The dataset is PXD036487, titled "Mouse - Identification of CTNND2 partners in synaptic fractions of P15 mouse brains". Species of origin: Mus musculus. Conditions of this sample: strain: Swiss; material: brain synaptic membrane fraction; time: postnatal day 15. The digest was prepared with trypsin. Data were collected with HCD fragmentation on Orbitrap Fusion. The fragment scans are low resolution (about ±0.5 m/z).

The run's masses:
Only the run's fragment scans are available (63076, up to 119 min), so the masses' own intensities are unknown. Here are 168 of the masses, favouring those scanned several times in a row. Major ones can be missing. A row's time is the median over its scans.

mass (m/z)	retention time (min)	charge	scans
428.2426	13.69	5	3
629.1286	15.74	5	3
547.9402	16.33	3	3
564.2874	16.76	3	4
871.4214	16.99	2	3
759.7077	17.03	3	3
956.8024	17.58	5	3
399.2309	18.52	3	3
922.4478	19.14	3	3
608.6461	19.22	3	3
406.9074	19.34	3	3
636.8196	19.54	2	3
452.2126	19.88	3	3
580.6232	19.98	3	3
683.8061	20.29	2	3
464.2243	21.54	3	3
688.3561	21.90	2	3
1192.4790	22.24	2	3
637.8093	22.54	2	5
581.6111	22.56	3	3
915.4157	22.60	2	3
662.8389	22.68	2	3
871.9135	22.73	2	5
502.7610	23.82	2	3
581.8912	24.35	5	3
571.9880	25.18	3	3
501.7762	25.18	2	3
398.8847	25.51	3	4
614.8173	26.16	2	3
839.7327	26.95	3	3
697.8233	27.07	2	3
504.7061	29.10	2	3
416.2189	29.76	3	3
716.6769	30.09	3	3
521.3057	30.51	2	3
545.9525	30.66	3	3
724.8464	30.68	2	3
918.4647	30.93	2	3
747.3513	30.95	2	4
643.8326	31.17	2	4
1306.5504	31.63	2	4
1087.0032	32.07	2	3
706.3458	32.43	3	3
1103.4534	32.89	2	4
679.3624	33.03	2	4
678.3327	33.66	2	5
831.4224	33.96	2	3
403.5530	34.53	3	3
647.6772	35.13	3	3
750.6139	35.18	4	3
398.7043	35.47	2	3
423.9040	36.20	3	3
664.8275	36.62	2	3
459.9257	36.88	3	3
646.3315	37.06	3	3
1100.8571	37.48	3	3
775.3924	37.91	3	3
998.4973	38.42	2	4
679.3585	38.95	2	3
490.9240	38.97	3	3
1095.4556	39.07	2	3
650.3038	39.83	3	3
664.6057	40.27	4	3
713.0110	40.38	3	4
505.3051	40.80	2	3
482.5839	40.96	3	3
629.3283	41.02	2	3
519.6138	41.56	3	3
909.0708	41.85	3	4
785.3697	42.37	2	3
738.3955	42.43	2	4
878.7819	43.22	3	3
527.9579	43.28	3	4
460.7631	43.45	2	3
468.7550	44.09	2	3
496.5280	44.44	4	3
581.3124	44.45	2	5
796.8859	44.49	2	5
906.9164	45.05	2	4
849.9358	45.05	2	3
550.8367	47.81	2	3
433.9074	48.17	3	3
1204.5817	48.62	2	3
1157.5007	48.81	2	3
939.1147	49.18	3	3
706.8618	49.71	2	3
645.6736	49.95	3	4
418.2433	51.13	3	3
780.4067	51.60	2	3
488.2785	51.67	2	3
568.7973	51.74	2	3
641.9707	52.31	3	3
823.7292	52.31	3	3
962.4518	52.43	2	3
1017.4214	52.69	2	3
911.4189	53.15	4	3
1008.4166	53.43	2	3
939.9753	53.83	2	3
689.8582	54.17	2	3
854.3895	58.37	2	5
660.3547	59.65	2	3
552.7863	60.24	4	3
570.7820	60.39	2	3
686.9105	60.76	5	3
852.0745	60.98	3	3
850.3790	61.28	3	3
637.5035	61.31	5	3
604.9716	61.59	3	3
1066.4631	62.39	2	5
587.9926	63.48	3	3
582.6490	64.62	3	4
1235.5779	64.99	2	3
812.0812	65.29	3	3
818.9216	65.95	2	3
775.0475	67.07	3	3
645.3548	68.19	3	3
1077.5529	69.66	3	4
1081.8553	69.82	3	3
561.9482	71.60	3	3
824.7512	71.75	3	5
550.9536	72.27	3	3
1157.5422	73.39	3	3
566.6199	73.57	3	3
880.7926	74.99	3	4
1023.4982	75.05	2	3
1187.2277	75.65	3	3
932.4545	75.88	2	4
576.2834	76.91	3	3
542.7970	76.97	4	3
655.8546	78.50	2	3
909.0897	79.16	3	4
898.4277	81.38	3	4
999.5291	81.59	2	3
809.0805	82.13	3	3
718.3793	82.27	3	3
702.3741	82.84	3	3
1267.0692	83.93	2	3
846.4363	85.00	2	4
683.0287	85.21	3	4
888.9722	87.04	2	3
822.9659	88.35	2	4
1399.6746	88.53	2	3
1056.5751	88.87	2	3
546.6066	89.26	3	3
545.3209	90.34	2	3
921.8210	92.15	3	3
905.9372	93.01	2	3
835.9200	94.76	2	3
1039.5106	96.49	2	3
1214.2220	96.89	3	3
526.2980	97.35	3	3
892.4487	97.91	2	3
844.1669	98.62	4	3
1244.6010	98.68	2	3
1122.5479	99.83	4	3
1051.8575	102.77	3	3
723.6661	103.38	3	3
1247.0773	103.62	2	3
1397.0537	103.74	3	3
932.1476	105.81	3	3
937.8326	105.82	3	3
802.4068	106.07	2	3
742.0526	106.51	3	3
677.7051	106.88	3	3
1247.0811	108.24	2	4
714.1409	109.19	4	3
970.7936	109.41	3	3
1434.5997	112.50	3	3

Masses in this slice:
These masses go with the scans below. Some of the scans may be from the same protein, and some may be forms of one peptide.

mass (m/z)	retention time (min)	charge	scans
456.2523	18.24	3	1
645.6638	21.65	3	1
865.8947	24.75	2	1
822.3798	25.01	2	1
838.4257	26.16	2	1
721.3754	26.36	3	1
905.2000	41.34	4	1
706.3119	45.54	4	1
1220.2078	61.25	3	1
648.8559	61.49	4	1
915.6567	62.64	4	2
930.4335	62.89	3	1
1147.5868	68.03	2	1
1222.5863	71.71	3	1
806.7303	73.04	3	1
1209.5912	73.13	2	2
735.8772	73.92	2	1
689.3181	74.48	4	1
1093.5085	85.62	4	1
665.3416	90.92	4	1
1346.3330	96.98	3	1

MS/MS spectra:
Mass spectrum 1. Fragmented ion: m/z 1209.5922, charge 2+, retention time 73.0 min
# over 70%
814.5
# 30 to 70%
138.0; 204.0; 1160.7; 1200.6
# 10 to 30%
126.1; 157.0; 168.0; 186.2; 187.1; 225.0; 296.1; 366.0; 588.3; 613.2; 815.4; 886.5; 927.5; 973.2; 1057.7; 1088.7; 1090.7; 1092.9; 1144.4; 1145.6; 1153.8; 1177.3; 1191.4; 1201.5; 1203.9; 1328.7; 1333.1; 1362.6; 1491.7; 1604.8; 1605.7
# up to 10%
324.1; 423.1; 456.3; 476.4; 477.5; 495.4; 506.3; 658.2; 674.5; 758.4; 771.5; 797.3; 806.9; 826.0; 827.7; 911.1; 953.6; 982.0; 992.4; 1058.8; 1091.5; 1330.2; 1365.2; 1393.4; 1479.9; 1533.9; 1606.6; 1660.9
Plausible peptides: {"HSSATESADSIEIYIPEAQTRL": 0.99}
Source protein: Disks large-associated protein 3 (Dlgap3, Q6PFD5)
Fragment assignments:
mz,ion
225.0,b2
456.3,a5
588.3,y5
613.2,b6
771.5,b8
797.3,y7-NH3
814.5,y7
815.4,y7 13C
886.5,b9
927.5,y8
1088.7,y20-H2O 2+
1090.7,y9
1091.5,y9 13C
1200.6,p-H2O 2+
1203.9,y10
1328.7,b13
1491.7,b14
1604.8,b15
1605.7,b15 13C

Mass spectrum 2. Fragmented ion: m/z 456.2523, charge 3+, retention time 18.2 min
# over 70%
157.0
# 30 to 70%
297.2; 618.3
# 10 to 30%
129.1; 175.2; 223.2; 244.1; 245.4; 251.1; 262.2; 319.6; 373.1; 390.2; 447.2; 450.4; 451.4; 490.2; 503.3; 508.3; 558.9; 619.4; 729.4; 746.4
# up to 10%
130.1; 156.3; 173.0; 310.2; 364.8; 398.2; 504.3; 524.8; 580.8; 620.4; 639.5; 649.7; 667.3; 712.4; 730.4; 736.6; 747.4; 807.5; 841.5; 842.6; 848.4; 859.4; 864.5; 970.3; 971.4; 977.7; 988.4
Plausible peptides: {"HLKEIQDLQSR": 0.99}
Source protein: Serine/threonine-protein kinase WNK1 (Wnk1, P83741)
Fragment assignments:
mz,ion
157.0,y1-H2O
175.2,y1
223.2,a2
244.1,y2-H2O
251.1,b2
262.2,y2
364.8,y6-H2O 2+
373.1,y3-NH3 or y9 3+
390.2,y3
450.4,p-H2O 3+
490.2,b4-H2O
503.3,y4
504.3,y4 13C
508.3,b4
558.9,y9 2+
618.3,y5
746.4,y6
747.4,y6 13C
859.4,y7
864.5,b7
988.4,y8

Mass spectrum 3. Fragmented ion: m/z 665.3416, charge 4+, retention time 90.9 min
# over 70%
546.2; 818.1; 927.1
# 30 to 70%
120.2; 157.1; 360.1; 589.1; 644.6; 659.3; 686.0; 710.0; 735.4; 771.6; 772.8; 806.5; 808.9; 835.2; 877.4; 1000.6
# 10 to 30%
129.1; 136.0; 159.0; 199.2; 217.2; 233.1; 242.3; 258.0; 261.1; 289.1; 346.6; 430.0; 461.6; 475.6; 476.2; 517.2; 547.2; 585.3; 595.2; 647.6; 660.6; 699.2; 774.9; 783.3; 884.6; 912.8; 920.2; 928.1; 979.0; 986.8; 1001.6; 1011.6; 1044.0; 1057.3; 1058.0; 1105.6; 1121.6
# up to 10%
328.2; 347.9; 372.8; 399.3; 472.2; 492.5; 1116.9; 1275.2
Plausible peptides: {"ISRDRLSASSLTMESFAFLWAGGR": 0.99}
Source protein: Heterogeneous nuclear ribonucleoprotein U (Hnrnpu, Q8VEK3)
Fragment assignments:
mz,ion
120.2,immonium F
157.1,y1-H2O
159.0,immonium W
289.1,y3
360.1,y4
430.0,b12 3+
472.2,b4
546.2,y5
547.2,y5 13C
644.6,b12 2+
659.3,y6
710.0,b13 2+
774.9,b14 2+
806.5,y7
808.9,b15-H2O 2+
818.1,b15 2+
877.4,y8
927.1,b17 2+
1000.6,b18 2+
1057.3,b19 2+

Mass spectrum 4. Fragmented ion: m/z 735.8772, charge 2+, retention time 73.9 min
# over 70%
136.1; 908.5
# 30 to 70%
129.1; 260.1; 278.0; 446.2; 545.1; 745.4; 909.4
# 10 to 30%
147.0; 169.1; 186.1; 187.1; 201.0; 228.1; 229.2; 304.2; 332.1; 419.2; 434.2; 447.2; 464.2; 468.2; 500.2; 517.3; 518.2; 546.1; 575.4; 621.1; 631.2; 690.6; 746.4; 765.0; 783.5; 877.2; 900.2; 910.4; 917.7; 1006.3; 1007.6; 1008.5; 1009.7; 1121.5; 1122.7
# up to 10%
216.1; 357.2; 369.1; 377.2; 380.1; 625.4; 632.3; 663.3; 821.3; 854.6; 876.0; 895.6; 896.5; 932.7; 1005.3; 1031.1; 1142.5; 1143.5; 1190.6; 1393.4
Plausible peptides: {"EGYNVYGIESVKI": 0.99}
Source protein: Glutamate receptor 2 (Gria2, P23819)
Fragment assignments:
mz,ion
136.1,immonium Y
169.1,b2-H2O
187.1,b2
260.1,y2
332.1,b3-H2O
446.2,y4
464.2,b4
545.1,b5-H2O
575.4,y5
745.4,y7
746.4,y7 13C
896.5,b8
908.5,y8
909.4,y8 13C
1007.6,y9
1008.5,y9 13C
1121.5,y10
1122.7,y10 13C

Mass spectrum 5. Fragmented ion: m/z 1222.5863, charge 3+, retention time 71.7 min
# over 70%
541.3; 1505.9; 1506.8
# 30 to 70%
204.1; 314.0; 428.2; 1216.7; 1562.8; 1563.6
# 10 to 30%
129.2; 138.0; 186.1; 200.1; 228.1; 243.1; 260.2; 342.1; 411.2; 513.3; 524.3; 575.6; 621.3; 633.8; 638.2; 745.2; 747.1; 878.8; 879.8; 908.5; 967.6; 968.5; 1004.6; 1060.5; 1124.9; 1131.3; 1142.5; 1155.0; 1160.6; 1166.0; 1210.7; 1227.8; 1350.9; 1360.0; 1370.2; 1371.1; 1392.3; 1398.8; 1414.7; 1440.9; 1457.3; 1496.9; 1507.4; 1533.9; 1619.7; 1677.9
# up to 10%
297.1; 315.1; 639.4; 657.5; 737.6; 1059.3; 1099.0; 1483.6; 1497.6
Plausible peptides: {"NAQNINPSSSQNSQNFATYKEGYNVYGIESVKI isolated at M+1": 0.65, "NAQNIN(deam)PSSSQNSQNFATYKEGYNVYGIESVKI": 0.20, "other": 0.15}
Source protein: Glutamate receptor 2 (Gria2, P23819)
Fragment assignments under the best match:
mz,ion
186.1,b2
260.2,y2
297.1,b3-NH3
314.0,b3
411.2,b4-NH3
428.2,b4
513.3,a5
524.3,b5-NH3
541.3,b5
638.2,b6-NH3
639.4,b6-NH3 13C
908.5,y8
967.6,y17 2+
1160.6,y31 3+
1370.2,y24 2+ or b25-H2O 2+
1457.3,y26 2+
1496.9,y27-H2O 2+
1505.9,y27 2+
1562.8,y28 2+
1619.7,y29 2+

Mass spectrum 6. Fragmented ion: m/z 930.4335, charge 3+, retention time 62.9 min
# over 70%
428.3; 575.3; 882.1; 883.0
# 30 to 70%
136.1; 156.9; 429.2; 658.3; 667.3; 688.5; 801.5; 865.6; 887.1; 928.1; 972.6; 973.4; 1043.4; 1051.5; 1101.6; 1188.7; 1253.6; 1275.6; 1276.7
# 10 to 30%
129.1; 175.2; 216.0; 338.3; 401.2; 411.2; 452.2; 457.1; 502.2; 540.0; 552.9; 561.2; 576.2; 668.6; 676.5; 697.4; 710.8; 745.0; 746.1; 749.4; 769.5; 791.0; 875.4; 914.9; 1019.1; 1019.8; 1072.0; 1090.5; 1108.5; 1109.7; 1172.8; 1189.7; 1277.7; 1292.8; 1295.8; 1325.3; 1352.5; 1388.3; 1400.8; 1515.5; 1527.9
Plausible peptides: {"QASRESTDGSMNSYSSEGNLIFPGVR": 0.99}
Source protein: Regulating synaptic membrane exocytosis protein 2 (Rims2, Q9EQZ7)
Fragment assignments:
mz,ion
136.1,immonium Y
175.2,y1
411.2,y4-NH3
428.3,y4
575.3,y5
576.2,y5 13C
667.3,b13-H2O 2+
676.5,b13 2+
688.5,y6
710.8,y13-H2O 2+
801.5,y7
875.4,b8
972.6,y9
1051.5,b20 2+
1101.6,y10
1188.7,y11
1189.7,y11 13C
1275.6,y12
1295.8,y24 2+

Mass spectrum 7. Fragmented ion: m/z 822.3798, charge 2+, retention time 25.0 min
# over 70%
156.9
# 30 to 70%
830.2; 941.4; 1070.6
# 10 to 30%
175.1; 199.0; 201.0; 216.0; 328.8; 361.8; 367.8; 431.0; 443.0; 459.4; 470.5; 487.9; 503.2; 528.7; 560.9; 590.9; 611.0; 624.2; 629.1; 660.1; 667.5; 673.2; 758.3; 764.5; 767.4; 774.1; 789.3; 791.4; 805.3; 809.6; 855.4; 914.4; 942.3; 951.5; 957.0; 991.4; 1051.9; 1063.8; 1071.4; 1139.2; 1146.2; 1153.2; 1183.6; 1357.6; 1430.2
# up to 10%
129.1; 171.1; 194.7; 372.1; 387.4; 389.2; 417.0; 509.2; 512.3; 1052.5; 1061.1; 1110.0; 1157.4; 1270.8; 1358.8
Plausible peptides: {"ASQSSLESSTGPSYSR": 0.90}
Source protein: Regulating synaptic membrane exocytosis protein 2 (Rims2, Q9EQZ7)
Fragment assignments:
mz,ion
156.9,y1-H2O
175.1,y1
512.3,y4
767.4,y7
941.4,y9
942.3,y9 13C
1052.5,y10-H2O
1070.6,y10
1183.6,y11
1270.8,y12
1357.6,y13

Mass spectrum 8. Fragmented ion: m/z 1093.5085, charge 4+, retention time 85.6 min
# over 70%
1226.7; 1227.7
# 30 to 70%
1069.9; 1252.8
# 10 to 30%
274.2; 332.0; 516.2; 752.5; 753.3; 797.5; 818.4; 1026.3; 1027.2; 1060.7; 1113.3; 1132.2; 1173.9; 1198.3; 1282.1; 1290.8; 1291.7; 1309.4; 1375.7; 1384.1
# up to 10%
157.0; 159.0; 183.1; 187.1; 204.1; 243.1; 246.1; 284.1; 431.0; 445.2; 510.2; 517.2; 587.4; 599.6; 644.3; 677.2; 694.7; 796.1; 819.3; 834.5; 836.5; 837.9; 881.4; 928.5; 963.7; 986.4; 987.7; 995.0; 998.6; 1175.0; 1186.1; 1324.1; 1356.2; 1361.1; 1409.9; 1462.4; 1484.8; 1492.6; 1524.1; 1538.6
Plausible peptides: {"EIIEKADEMLSEDVSVEPEGDQGLESLQGKDDYGFPGSQK isolated at M+2": 0.90}
Source protein: Serine/threonine-protein kinase WNK1 (Wnk1, P83741)
Fragment assignments:
mz,ion
243.1,b2
332.0,y6 2+
516.2,y5
517.2,y5 13C
752.5,b13 2+
818.4,y23 3+
928.5,b8
963.7,y18 2+
998.6,y9
1113.3,y10 or y21 2+
1226.7,y23 2+
1252.8,y35 3+
1282.1,y24-H2O 2+
1384.1,y26 2+

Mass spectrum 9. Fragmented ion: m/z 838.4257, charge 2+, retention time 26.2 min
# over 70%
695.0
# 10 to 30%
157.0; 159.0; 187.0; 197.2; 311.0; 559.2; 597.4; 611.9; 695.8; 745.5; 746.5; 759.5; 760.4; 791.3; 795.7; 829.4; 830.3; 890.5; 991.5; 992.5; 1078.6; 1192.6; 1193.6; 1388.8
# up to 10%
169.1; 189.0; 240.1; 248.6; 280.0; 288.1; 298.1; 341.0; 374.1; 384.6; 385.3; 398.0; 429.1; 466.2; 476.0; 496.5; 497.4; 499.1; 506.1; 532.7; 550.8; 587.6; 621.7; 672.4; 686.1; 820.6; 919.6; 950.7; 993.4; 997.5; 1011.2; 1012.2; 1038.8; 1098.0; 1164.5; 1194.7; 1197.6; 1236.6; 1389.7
Plausible peptides: {"GETPVNSTMSIGQARK": 0.99}
Source protein: Guanine nucleotide-binding protein G(I)/G(S)/G(O) subunit gamma-3 (Gng3, P63216)
Fragment assignments:
mz,ion
159.0,a2
169.1,b2-H2O
187.0,b2
288.1,b3
374.1,y3
385.3,b4
466.2,b5-H2O
496.5,y9 2+
559.2,y5
672.4,y6
686.1,y13-H2O 2+
695.0,y13 2+
745.5,y14 2+
759.5,y7
829.4,p-H2O 2+
890.5,y8
991.5,y9
992.5,y9 13C
1078.6,y10
1192.6,y11
1193.6,y11 13C
1388.8,y13
1389.7,y13 13C

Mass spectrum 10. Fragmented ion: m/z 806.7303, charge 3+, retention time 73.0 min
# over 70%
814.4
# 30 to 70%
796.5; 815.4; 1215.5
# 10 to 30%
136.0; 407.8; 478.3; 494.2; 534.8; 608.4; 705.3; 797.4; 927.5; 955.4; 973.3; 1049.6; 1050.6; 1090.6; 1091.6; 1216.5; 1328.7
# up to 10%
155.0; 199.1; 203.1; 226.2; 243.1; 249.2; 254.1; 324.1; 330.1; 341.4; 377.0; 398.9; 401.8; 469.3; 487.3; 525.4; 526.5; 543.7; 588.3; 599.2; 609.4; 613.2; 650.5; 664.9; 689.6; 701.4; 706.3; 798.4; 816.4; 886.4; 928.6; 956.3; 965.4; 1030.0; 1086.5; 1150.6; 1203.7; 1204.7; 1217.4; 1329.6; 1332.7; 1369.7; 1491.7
Same neutral mass as scan 1, in a different charge state and at about the same time. The peaks in common include scan 1's b9, b13, b14, y5, y7, y8, y9 and y10.
Plausible peptides: {"HSSATESADSIEIYIPEAQTRL": 0.90}
Source protein: Disks large-associated protein 3 (Dlgap3, Q6PFD5)
Fragment assignments:
mz,ion
136.0,immonium Y
407.8,y7 2+
478.3,b10-H2O 2+
487.3,b10 2+
534.8,b11-H2O 2+
543.7,b11 2+
588.3,y5
599.2,b12-H2O 2+
608.4,b12 2+
613.2,b6
664.9,b13 2+
796.5,y7-H2O
814.4,y7
815.4,y7 13C
886.4,b9
927.5,y8
928.6,y8 13C
955.4,b10-H2O
956.3,b10-H2O 13C
973.3,b10
1086.5,b11
1090.6,y9
1091.6,y9 13C
1203.7,y10
1204.7,y10 13C
1215.5,b12
1216.5,b12 13C
1328.7,b13
1329.6,b13 13C
1332.7,y11
1491.7,b14

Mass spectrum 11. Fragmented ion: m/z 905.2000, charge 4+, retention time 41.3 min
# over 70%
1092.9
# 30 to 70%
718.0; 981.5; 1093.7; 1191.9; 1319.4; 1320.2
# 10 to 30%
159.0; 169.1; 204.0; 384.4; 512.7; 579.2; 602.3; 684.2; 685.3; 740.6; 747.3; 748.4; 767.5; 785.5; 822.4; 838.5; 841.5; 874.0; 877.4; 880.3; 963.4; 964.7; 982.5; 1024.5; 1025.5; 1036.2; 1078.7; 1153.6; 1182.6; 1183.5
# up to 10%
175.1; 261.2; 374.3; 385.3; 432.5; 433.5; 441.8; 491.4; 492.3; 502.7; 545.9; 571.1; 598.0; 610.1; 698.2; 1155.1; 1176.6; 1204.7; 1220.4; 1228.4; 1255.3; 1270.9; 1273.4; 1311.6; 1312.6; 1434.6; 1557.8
Plausible peptides: {"RASAGPSASPVPSAPSSPRPAAALPASESTDPASGSSNK": 0.90}
Source protein: Terminal nucleotidyltransferase 4B (Tent4b, Q68ED3)
Fragment assignments:
mz,ion
261.2,y2
374.3,y8 2+
441.8,b10 2+
491.4,b11 2+
579.2,y6
698.2,b8
718.0,y15 2+
747.3,y8
748.4,y8 13C
767.5,b9-H2O
785.5,b9
963.4,y10
981.5,b11
982.5,b11 13C
1036.2,b23 2+
1078.7,b12
1092.9,b24 2+
1176.6,b26 2+
1182.6,y25-H2O 2+
1191.9,y25 2+
1220.4,b27 2+
1270.9,y27 2+
1319.4,y28 2+
1434.6,y15

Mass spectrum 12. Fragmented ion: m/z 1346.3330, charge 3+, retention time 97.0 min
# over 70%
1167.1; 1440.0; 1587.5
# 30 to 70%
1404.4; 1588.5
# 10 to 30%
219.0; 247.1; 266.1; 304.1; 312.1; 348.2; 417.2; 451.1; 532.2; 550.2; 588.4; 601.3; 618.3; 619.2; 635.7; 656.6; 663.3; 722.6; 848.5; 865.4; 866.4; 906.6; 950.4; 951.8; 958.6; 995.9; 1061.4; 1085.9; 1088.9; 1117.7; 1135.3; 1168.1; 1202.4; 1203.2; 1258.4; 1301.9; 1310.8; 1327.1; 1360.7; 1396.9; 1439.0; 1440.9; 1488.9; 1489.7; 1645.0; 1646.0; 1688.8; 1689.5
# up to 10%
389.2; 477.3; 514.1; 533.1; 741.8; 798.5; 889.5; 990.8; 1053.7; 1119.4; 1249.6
Plausible peptides: {"VFTSDISDPVVASTSQAPGMNLSHSASSLSLQQAFSELK": 0.90}
Source protein: Serine/threonine-protein kinase WNK1 (Wnk1, P83741)
Fragment assignments:
mz,ion
247.1,b2
312.1,y5 2+
348.2,b3
389.2,y3
417.2,b4-H2O
532.2,b5-H2O or y9 2+
550.2,b5
663.3,b6
798.5,y15 2+
865.4,b8
866.4,b8 13C
950.4,y8
995.9,b20 2+
1061.4,b10
1202.4,y23 2+
1488.9,y29 2+
1688.8,b17-NH3

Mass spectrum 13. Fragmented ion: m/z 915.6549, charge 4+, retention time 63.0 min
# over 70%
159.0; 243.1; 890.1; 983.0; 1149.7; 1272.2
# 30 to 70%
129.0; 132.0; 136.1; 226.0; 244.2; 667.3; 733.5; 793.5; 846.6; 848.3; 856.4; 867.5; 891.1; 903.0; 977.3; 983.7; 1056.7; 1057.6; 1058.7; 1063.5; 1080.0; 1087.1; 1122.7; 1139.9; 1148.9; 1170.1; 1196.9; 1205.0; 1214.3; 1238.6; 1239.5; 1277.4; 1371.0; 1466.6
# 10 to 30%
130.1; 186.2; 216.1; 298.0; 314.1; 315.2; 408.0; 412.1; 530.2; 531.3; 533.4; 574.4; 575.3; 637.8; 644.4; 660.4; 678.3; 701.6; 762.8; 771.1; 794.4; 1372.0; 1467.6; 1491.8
Plausible peptides: {"NQSQGYNQWQQGQFWGQKPWSQHYHQGYY isolated at M+1": 0.20, "NQSQGYN(deam)QWQQGQFWGQKPWSQHYHQGYY": 0.20, "NQSQGYNQWQ(deam)QGQFWGQKPWSQHYHQGYY": 0.15, "NQSQGYNQWQQ(deam)GQFWGQKPWSQHYHQGYY": 0.10, "other": 0.35}
Source protein: Heterogeneous nuclear ribonucleoprotein U (Hnrnpu, Q8VEK3), if the peptide is right
Fragment assignments under the best match:
mz,ion
136.1,immonium Y
159.0,immonium W
243.1,b2
530.2,y4
660.4,b6-H2O
667.3,y5
678.3,b6
733.5,y11 2+
848.3,b14 2+
890.1,y14 2+
983.0,y15 2+
1056.7,y16 2+
1148.9,y18 2+
1277.4,y20 2+

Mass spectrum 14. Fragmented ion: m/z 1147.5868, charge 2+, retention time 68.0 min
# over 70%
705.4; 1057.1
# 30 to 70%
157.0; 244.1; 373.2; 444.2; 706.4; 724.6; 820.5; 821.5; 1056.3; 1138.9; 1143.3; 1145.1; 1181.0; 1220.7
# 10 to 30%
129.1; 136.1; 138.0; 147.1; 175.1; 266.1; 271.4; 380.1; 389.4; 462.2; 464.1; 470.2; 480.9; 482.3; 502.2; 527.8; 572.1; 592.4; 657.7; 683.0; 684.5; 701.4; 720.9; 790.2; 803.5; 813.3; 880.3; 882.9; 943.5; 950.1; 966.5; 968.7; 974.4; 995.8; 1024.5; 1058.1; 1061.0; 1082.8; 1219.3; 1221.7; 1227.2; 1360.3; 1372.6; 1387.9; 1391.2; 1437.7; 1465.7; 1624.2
Plausible peptides: {"(ac)-SDGAAEKQSGTPGFLTPPAPVPK": 0.90}
Source protein: Serine/threonine-protein kinase WNK1 (Wnk1, P83741)
Fragment assignments:
mz,ion
129.1,y1-H2O
147.1,y1
244.1,y2
373.2,b4
444.2,b5
701.4,b7
705.4,y7
706.4,y7 13C
724.6,y15-H2O 2+
1138.9,p-H2O 2+
1220.7,y12
1221.7,y12 13C
1465.7,y15

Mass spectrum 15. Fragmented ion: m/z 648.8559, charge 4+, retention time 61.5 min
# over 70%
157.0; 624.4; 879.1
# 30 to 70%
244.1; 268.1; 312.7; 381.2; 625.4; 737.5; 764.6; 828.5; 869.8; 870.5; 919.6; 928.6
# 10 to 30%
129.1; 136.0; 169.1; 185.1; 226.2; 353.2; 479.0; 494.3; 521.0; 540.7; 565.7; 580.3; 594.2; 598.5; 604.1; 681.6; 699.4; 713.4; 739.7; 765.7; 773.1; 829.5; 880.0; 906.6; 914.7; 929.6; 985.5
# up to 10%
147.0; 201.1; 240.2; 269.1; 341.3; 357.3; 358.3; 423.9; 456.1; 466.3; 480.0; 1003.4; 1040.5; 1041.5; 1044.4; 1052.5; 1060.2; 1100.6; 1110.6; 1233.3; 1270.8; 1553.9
Plausible peptides: {"KEGPVTSPPFRDSEQTVIPAVIPK": 0.99}
Source protein: Serine/threonine-protein kinase WNK1 (Wnk1, P83741)
Fragment assignments:
mz,ion
129.1,y1-H2O
147.0,y1
226.2,y2-H2O
240.2,b2-H2O
244.1,y2
312.7,y6 2+
357.3,y3
456.1,y4
494.3,b5-NH3
521.0,b10 2+
624.4,y6
625.4,y6 13C
699.4,b7
713.4,b20 3+
737.5,y7
764.6,b14 2+
828.5,b15 2+
879.1,b16 2+
919.6,b17-H2O 2+ or y9-H2O
928.6,b17 2+
1040.5,b10
1041.5,y19 2+
1060.2,b20-H2O 2+

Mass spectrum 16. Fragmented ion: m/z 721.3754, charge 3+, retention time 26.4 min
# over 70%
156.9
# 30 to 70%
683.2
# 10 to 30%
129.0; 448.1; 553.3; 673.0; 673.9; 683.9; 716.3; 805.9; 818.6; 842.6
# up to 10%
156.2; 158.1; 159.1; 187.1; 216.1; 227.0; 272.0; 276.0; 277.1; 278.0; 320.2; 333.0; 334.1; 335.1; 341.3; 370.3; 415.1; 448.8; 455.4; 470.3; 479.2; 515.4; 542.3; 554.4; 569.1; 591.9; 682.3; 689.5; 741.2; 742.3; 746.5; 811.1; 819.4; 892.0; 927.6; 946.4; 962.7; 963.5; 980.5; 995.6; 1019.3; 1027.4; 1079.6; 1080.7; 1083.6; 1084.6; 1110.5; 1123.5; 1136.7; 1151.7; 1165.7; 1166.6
Plausible peptides: {"DRPVSQPSLVGSKEEPPPSR": 0.99}
Source protein: Serine/threonine-protein kinase WNK1 (Wnk1, P83741)
Fragment assignments:
mz,ion
156.9,y1-H2O
272.0,b2
542.3,y10 2+
553.3,y5
554.4,y5 13C
591.9,y11 2+
682.3,y6
683.2,b6 or y19 3+
741.2,b14 2+
963.5,b9-NH3
980.5,b9
1079.6,b10
1083.6,y10
1084.6,y10 13C
1136.7,b11

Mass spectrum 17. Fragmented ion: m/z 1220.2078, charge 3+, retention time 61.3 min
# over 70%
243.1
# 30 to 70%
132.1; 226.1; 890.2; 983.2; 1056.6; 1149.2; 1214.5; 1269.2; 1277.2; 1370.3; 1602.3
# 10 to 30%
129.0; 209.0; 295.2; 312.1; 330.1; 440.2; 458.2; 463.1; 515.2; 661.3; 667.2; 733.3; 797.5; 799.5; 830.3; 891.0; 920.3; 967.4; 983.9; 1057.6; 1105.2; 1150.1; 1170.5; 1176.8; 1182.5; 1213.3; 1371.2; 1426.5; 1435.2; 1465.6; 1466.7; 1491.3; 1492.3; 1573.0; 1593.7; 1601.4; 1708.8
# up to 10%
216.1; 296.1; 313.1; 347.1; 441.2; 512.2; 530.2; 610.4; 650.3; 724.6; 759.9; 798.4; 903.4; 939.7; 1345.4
Plausible peptides: {"NQSQGYNQWQQGQFWGQKPWSQHYHQGYY": 0.99}
Source protein: Heterogeneous nuclear ribonucleoprotein U (Hnrnpu, Q8VEK3)
Fragment assignments:
mz,ion
226.1,b2-NH3
243.1,b2
312.1,b3-H2O
330.1,b3
440.2,b4-H2O
458.2,b4
512.2,y4-H2O
515.2,b5
530.2,y4
661.3,b6-NH3
667.2,y5
733.3,y11 2+
797.5,y12 2+
830.3,y6
890.2,y14 2+
903.4,b8-NH3
920.3,b8
967.4,y7
983.2,y15 2+
1056.6,y16 2+
1149.2,y18 2+
1182.5,y9
1213.3,y19 2+
1214.5,p-H2O 3+
1277.2,y20 2+
1345.4,b11-NH3
1370.3,y21 2+
1465.6,y11
1466.7,y11 13C
1491.3,y23 2+
1573.0,y24 2+
1593.7,y12
1601.4,y25 2+
1708.8,y27 2+

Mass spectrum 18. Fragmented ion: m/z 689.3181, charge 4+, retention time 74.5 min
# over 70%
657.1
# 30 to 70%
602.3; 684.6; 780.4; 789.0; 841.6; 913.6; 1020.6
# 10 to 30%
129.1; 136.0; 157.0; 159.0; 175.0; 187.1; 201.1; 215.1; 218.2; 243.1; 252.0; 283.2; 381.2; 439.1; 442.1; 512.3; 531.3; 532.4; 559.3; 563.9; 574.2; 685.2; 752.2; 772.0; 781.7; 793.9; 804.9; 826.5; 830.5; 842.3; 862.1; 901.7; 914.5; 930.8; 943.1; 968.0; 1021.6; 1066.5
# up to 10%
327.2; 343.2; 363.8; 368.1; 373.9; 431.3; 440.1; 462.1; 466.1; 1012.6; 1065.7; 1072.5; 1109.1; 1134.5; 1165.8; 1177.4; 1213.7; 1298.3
Plausible peptides: {"NHEMLEGNERYEGYCVDLAAEIAK": 0.99}
Source protein: Glutamate receptor 2 (Gria2, P23819)
Fragment assignments:
mz,ion
129.1,y1-H2O
136.0,immonium Y
201.1,y2-NH3
218.2,y2
252.0,b2
381.2,b3
512.3,b4
531.3,y5
532.4,y5 13C
602.3,y6
752.2,b12 2+
780.4,b13 2+
830.5,y8
862.1,b14 2+
913.6,b15 2+
1020.6,b17 2+
1065.7,y19 2+
1177.4,y11-H2O

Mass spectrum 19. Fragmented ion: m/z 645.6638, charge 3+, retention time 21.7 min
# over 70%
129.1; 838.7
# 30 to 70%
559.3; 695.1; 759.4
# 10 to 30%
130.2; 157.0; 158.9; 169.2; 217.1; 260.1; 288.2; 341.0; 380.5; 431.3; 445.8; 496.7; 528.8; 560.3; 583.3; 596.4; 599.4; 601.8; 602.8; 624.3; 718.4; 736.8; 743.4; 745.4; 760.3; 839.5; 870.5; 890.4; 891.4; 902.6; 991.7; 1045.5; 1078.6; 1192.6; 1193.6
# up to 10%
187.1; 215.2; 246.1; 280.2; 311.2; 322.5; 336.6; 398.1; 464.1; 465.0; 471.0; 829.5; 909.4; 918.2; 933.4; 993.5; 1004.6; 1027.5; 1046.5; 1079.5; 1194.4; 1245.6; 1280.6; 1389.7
Against scan 9, the neutral mass is about 259.13 Da heavier. Shared peaks include that scan's y7, y8, y9, y9 2+, y10, y11, y13 2+ and y14 2+.
Plausible peptides: {"MKGETPVNSTMSIGQARK": 0.99}
Source protein: Guanine nucleotide-binding protein G(I)/G(S)/G(O) subunit gamma-3 (Gng3, P63216)
Fragment assignments:
mz,ion
129.1,y1-H2O
260.1,b2
280.2,y5 2+
322.5,b6 2+
380.5,y7 2+
431.3,y12 3+
445.8,y8 2+
496.7,y9 2+
559.3,y5
560.3,y5 13C
695.1,y13 2+
743.4,b7
745.4,y14 2+
759.4,y7
760.3,y7 13C
829.5,y16-H2O 2+ or a8
838.7,y16 2+
890.4,y8
891.4,y8 13C
902.6,y17 2+
991.7,y9
1027.5,b10-H2O
1045.5,b10
1046.5,b10 13C
1078.6,y10
1079.5,y10 13C
1192.6,y11
1245.6,b12-H2O

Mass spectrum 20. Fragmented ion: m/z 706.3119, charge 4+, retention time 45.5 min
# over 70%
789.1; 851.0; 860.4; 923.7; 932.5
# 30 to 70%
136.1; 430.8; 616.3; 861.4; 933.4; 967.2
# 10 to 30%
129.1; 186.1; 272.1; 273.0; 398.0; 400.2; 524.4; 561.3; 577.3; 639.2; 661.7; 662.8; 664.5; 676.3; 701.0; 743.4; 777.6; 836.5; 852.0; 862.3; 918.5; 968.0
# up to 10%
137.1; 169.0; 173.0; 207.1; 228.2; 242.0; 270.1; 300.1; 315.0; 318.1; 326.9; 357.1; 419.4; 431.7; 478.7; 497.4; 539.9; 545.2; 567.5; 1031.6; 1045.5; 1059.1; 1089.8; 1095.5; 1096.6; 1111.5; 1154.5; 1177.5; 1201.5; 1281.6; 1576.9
Plausible peptides: {"RYEQSEEREDYSQYVPSDGTMPR": 0.99}
Source protein: Regulating synaptic membrane exocytosis protein 2 (Rims2, Q9EQZ7)
Fragment assignments:
mz,ion
129.1,a1
136.1,immonium Y
272.1,y2
430.8,y8 2+
539.9,b8 2+
561.3,y5
577.3,b4
661.7,b10 2+
676.3,y6
743.4,b11 2+
851.0,b13 2+
860.4,y8
861.4,y8 13C
923.7,b14-H2O 2+
932.5,b14 2+
1201.5,b20-H2O 2+

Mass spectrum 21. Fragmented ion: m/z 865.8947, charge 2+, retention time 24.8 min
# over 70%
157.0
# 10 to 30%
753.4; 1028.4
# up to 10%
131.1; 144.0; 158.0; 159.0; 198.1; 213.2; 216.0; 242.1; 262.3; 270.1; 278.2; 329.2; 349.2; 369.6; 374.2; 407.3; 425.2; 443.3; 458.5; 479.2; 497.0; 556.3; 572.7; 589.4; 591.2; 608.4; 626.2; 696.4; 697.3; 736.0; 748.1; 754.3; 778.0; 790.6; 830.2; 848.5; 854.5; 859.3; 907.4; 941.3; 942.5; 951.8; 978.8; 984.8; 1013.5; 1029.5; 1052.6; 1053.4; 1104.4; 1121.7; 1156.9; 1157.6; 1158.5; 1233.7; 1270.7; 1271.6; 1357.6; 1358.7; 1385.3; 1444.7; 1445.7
Against scan 7, this peptide measures about 87.03 Da heavier. Moved by the same mass: that scan's y1 to 262.3 (y2 here), y7 to 854.5 (y8 here), y9 to 1028.4 (y10 here), y10 to 1157.6 (y11 here), y11 to 1270.7 (y12 here).
Plausible peptides: {"ASQSSLESSTGPSYSRS": 0.99}
Source protein: Regulating synaptic membrane exocytosis protein 2 (Rims2, Q9EQZ7)
Fragment assignments:
mz,ion
131.1,a2
262.3,y2
270.1,b3-NH3
349.2,y3
374.2,b4
443.3,b5-H2O
696.4,y6
697.3,y6 13C
753.4,y7
754.3,y7 13C
790.6,b8
854.5,y8
941.3,y9
942.5,y9 13C
1028.4,y10
1029.5,y10 13C
1157.6,y11
1158.5,y11 13C
1270.7,y12
1271.6,y12 13C
1357.6,y13
1358.7,y13 13C
1444.7,y14
1445.7,y14 13C

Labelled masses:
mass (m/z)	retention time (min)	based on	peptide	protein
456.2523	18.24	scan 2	HLKEIQDLQSR	Wnk1
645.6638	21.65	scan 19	MKGETPVNSTMSIGQARK	Gng3
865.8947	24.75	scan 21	ASQSSLESSTGPSYSRS	Rims2
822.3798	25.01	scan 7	ASQSSLESSTGPSYSR	Rims2
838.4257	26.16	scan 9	GETPVNSTMSIGQARK	Gng3
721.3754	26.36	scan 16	DRPVSQPSLVGSKEEPPPSR	Wnk1
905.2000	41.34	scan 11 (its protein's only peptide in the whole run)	RASAGPSASPVPSAPSSPRPAAALPASESTDPASGSSNK	Tent4b (rests on one peptide)
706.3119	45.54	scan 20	RYEQSEEREDYSQYVPSDGTMPR	Rims2
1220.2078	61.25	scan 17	NQSQGYNQWQQGQFWGQKPWSQHYHQGYY	Hnrnpu
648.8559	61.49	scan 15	KEGPVTSPPFRDSEQTVIPAVIPK	Wnk1
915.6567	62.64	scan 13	NQSQGYNQWQQGQFWGQKPWSQHYHQGYY isolated at M+1 (only a guess)	Hnrnpu, if the peptide is right
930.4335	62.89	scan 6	QASRESTDGSMNSYSSEGNLIFPGVR	Rims2
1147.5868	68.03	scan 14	(ac)-SDGAAEKQSGTPGFLTPPAPVPK	Wnk1
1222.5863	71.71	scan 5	NAQNINPSSSQNSQNFATYKEGYNVYGIESVKI isolated at M+1 (modification uncertain)	Gria2
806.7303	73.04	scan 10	HSSATESADSIEIYIPEAQTRL	Dlgap3
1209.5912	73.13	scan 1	HSSATESADSIEIYIPEAQTRL	Dlgap3
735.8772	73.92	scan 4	EGYNVYGIESVKI	Gria2
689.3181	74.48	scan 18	NHEMLEGNERYEGYCVDLAAEIAK	Gria2
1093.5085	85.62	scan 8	EIIEKADEMLSEDVSVEPEGDQGLESLQGKDDYGFPGSQK isolated at M+2	Wnk1
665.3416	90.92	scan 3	ISRDRLSASSLTMESFAFLWAGGR	Hnrnpu
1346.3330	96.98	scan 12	VFTSDISDPVVASTSQAPGMNLSHSASSLSLQQAFSELK	Wnk1

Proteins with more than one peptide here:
- Scans 2, 8, 12, 14, 15 and 16: 6 peptides of Serine/threonine-protein kinase WNK1 (Wnk1, P83741). These scans cover residues 2-24, 161-180, 1178-1217, 1268-1306, 1967-1990 and 2078-2088 of its 2377 residues.
- Scans 3 and 17: 2 peptides of Heterogeneous nuclear ribonucleoprotein U (Hnrnpu, Q8VEK3). These scans cover residues 277-300 and 772-800 of its 800 residues. Scan 13 may belong here too.
- Scans 4, 5 and 18: 3 peptides of Glutamate receptor 2 (Gria2, P23819). These scans cover residues 432-455 and 851-883 of its 883 residues.
- Scans 6, 7, 20 and 21: 4 peptides of Regulating synaptic membrane exocytosis protein 2 (Rims2, Q9EQZ7). These scans cover residues 286-308, 1322-1347 and 1514-1530 of its 1530 residues.
- Scans 9 and 19: 2 peptides of Guanine nucleotide-binding protein G(I)/G(S)/G(O) subunit gamma-3 (Gng3, P63216). These scans cover residues 1-18 of its 75 residues.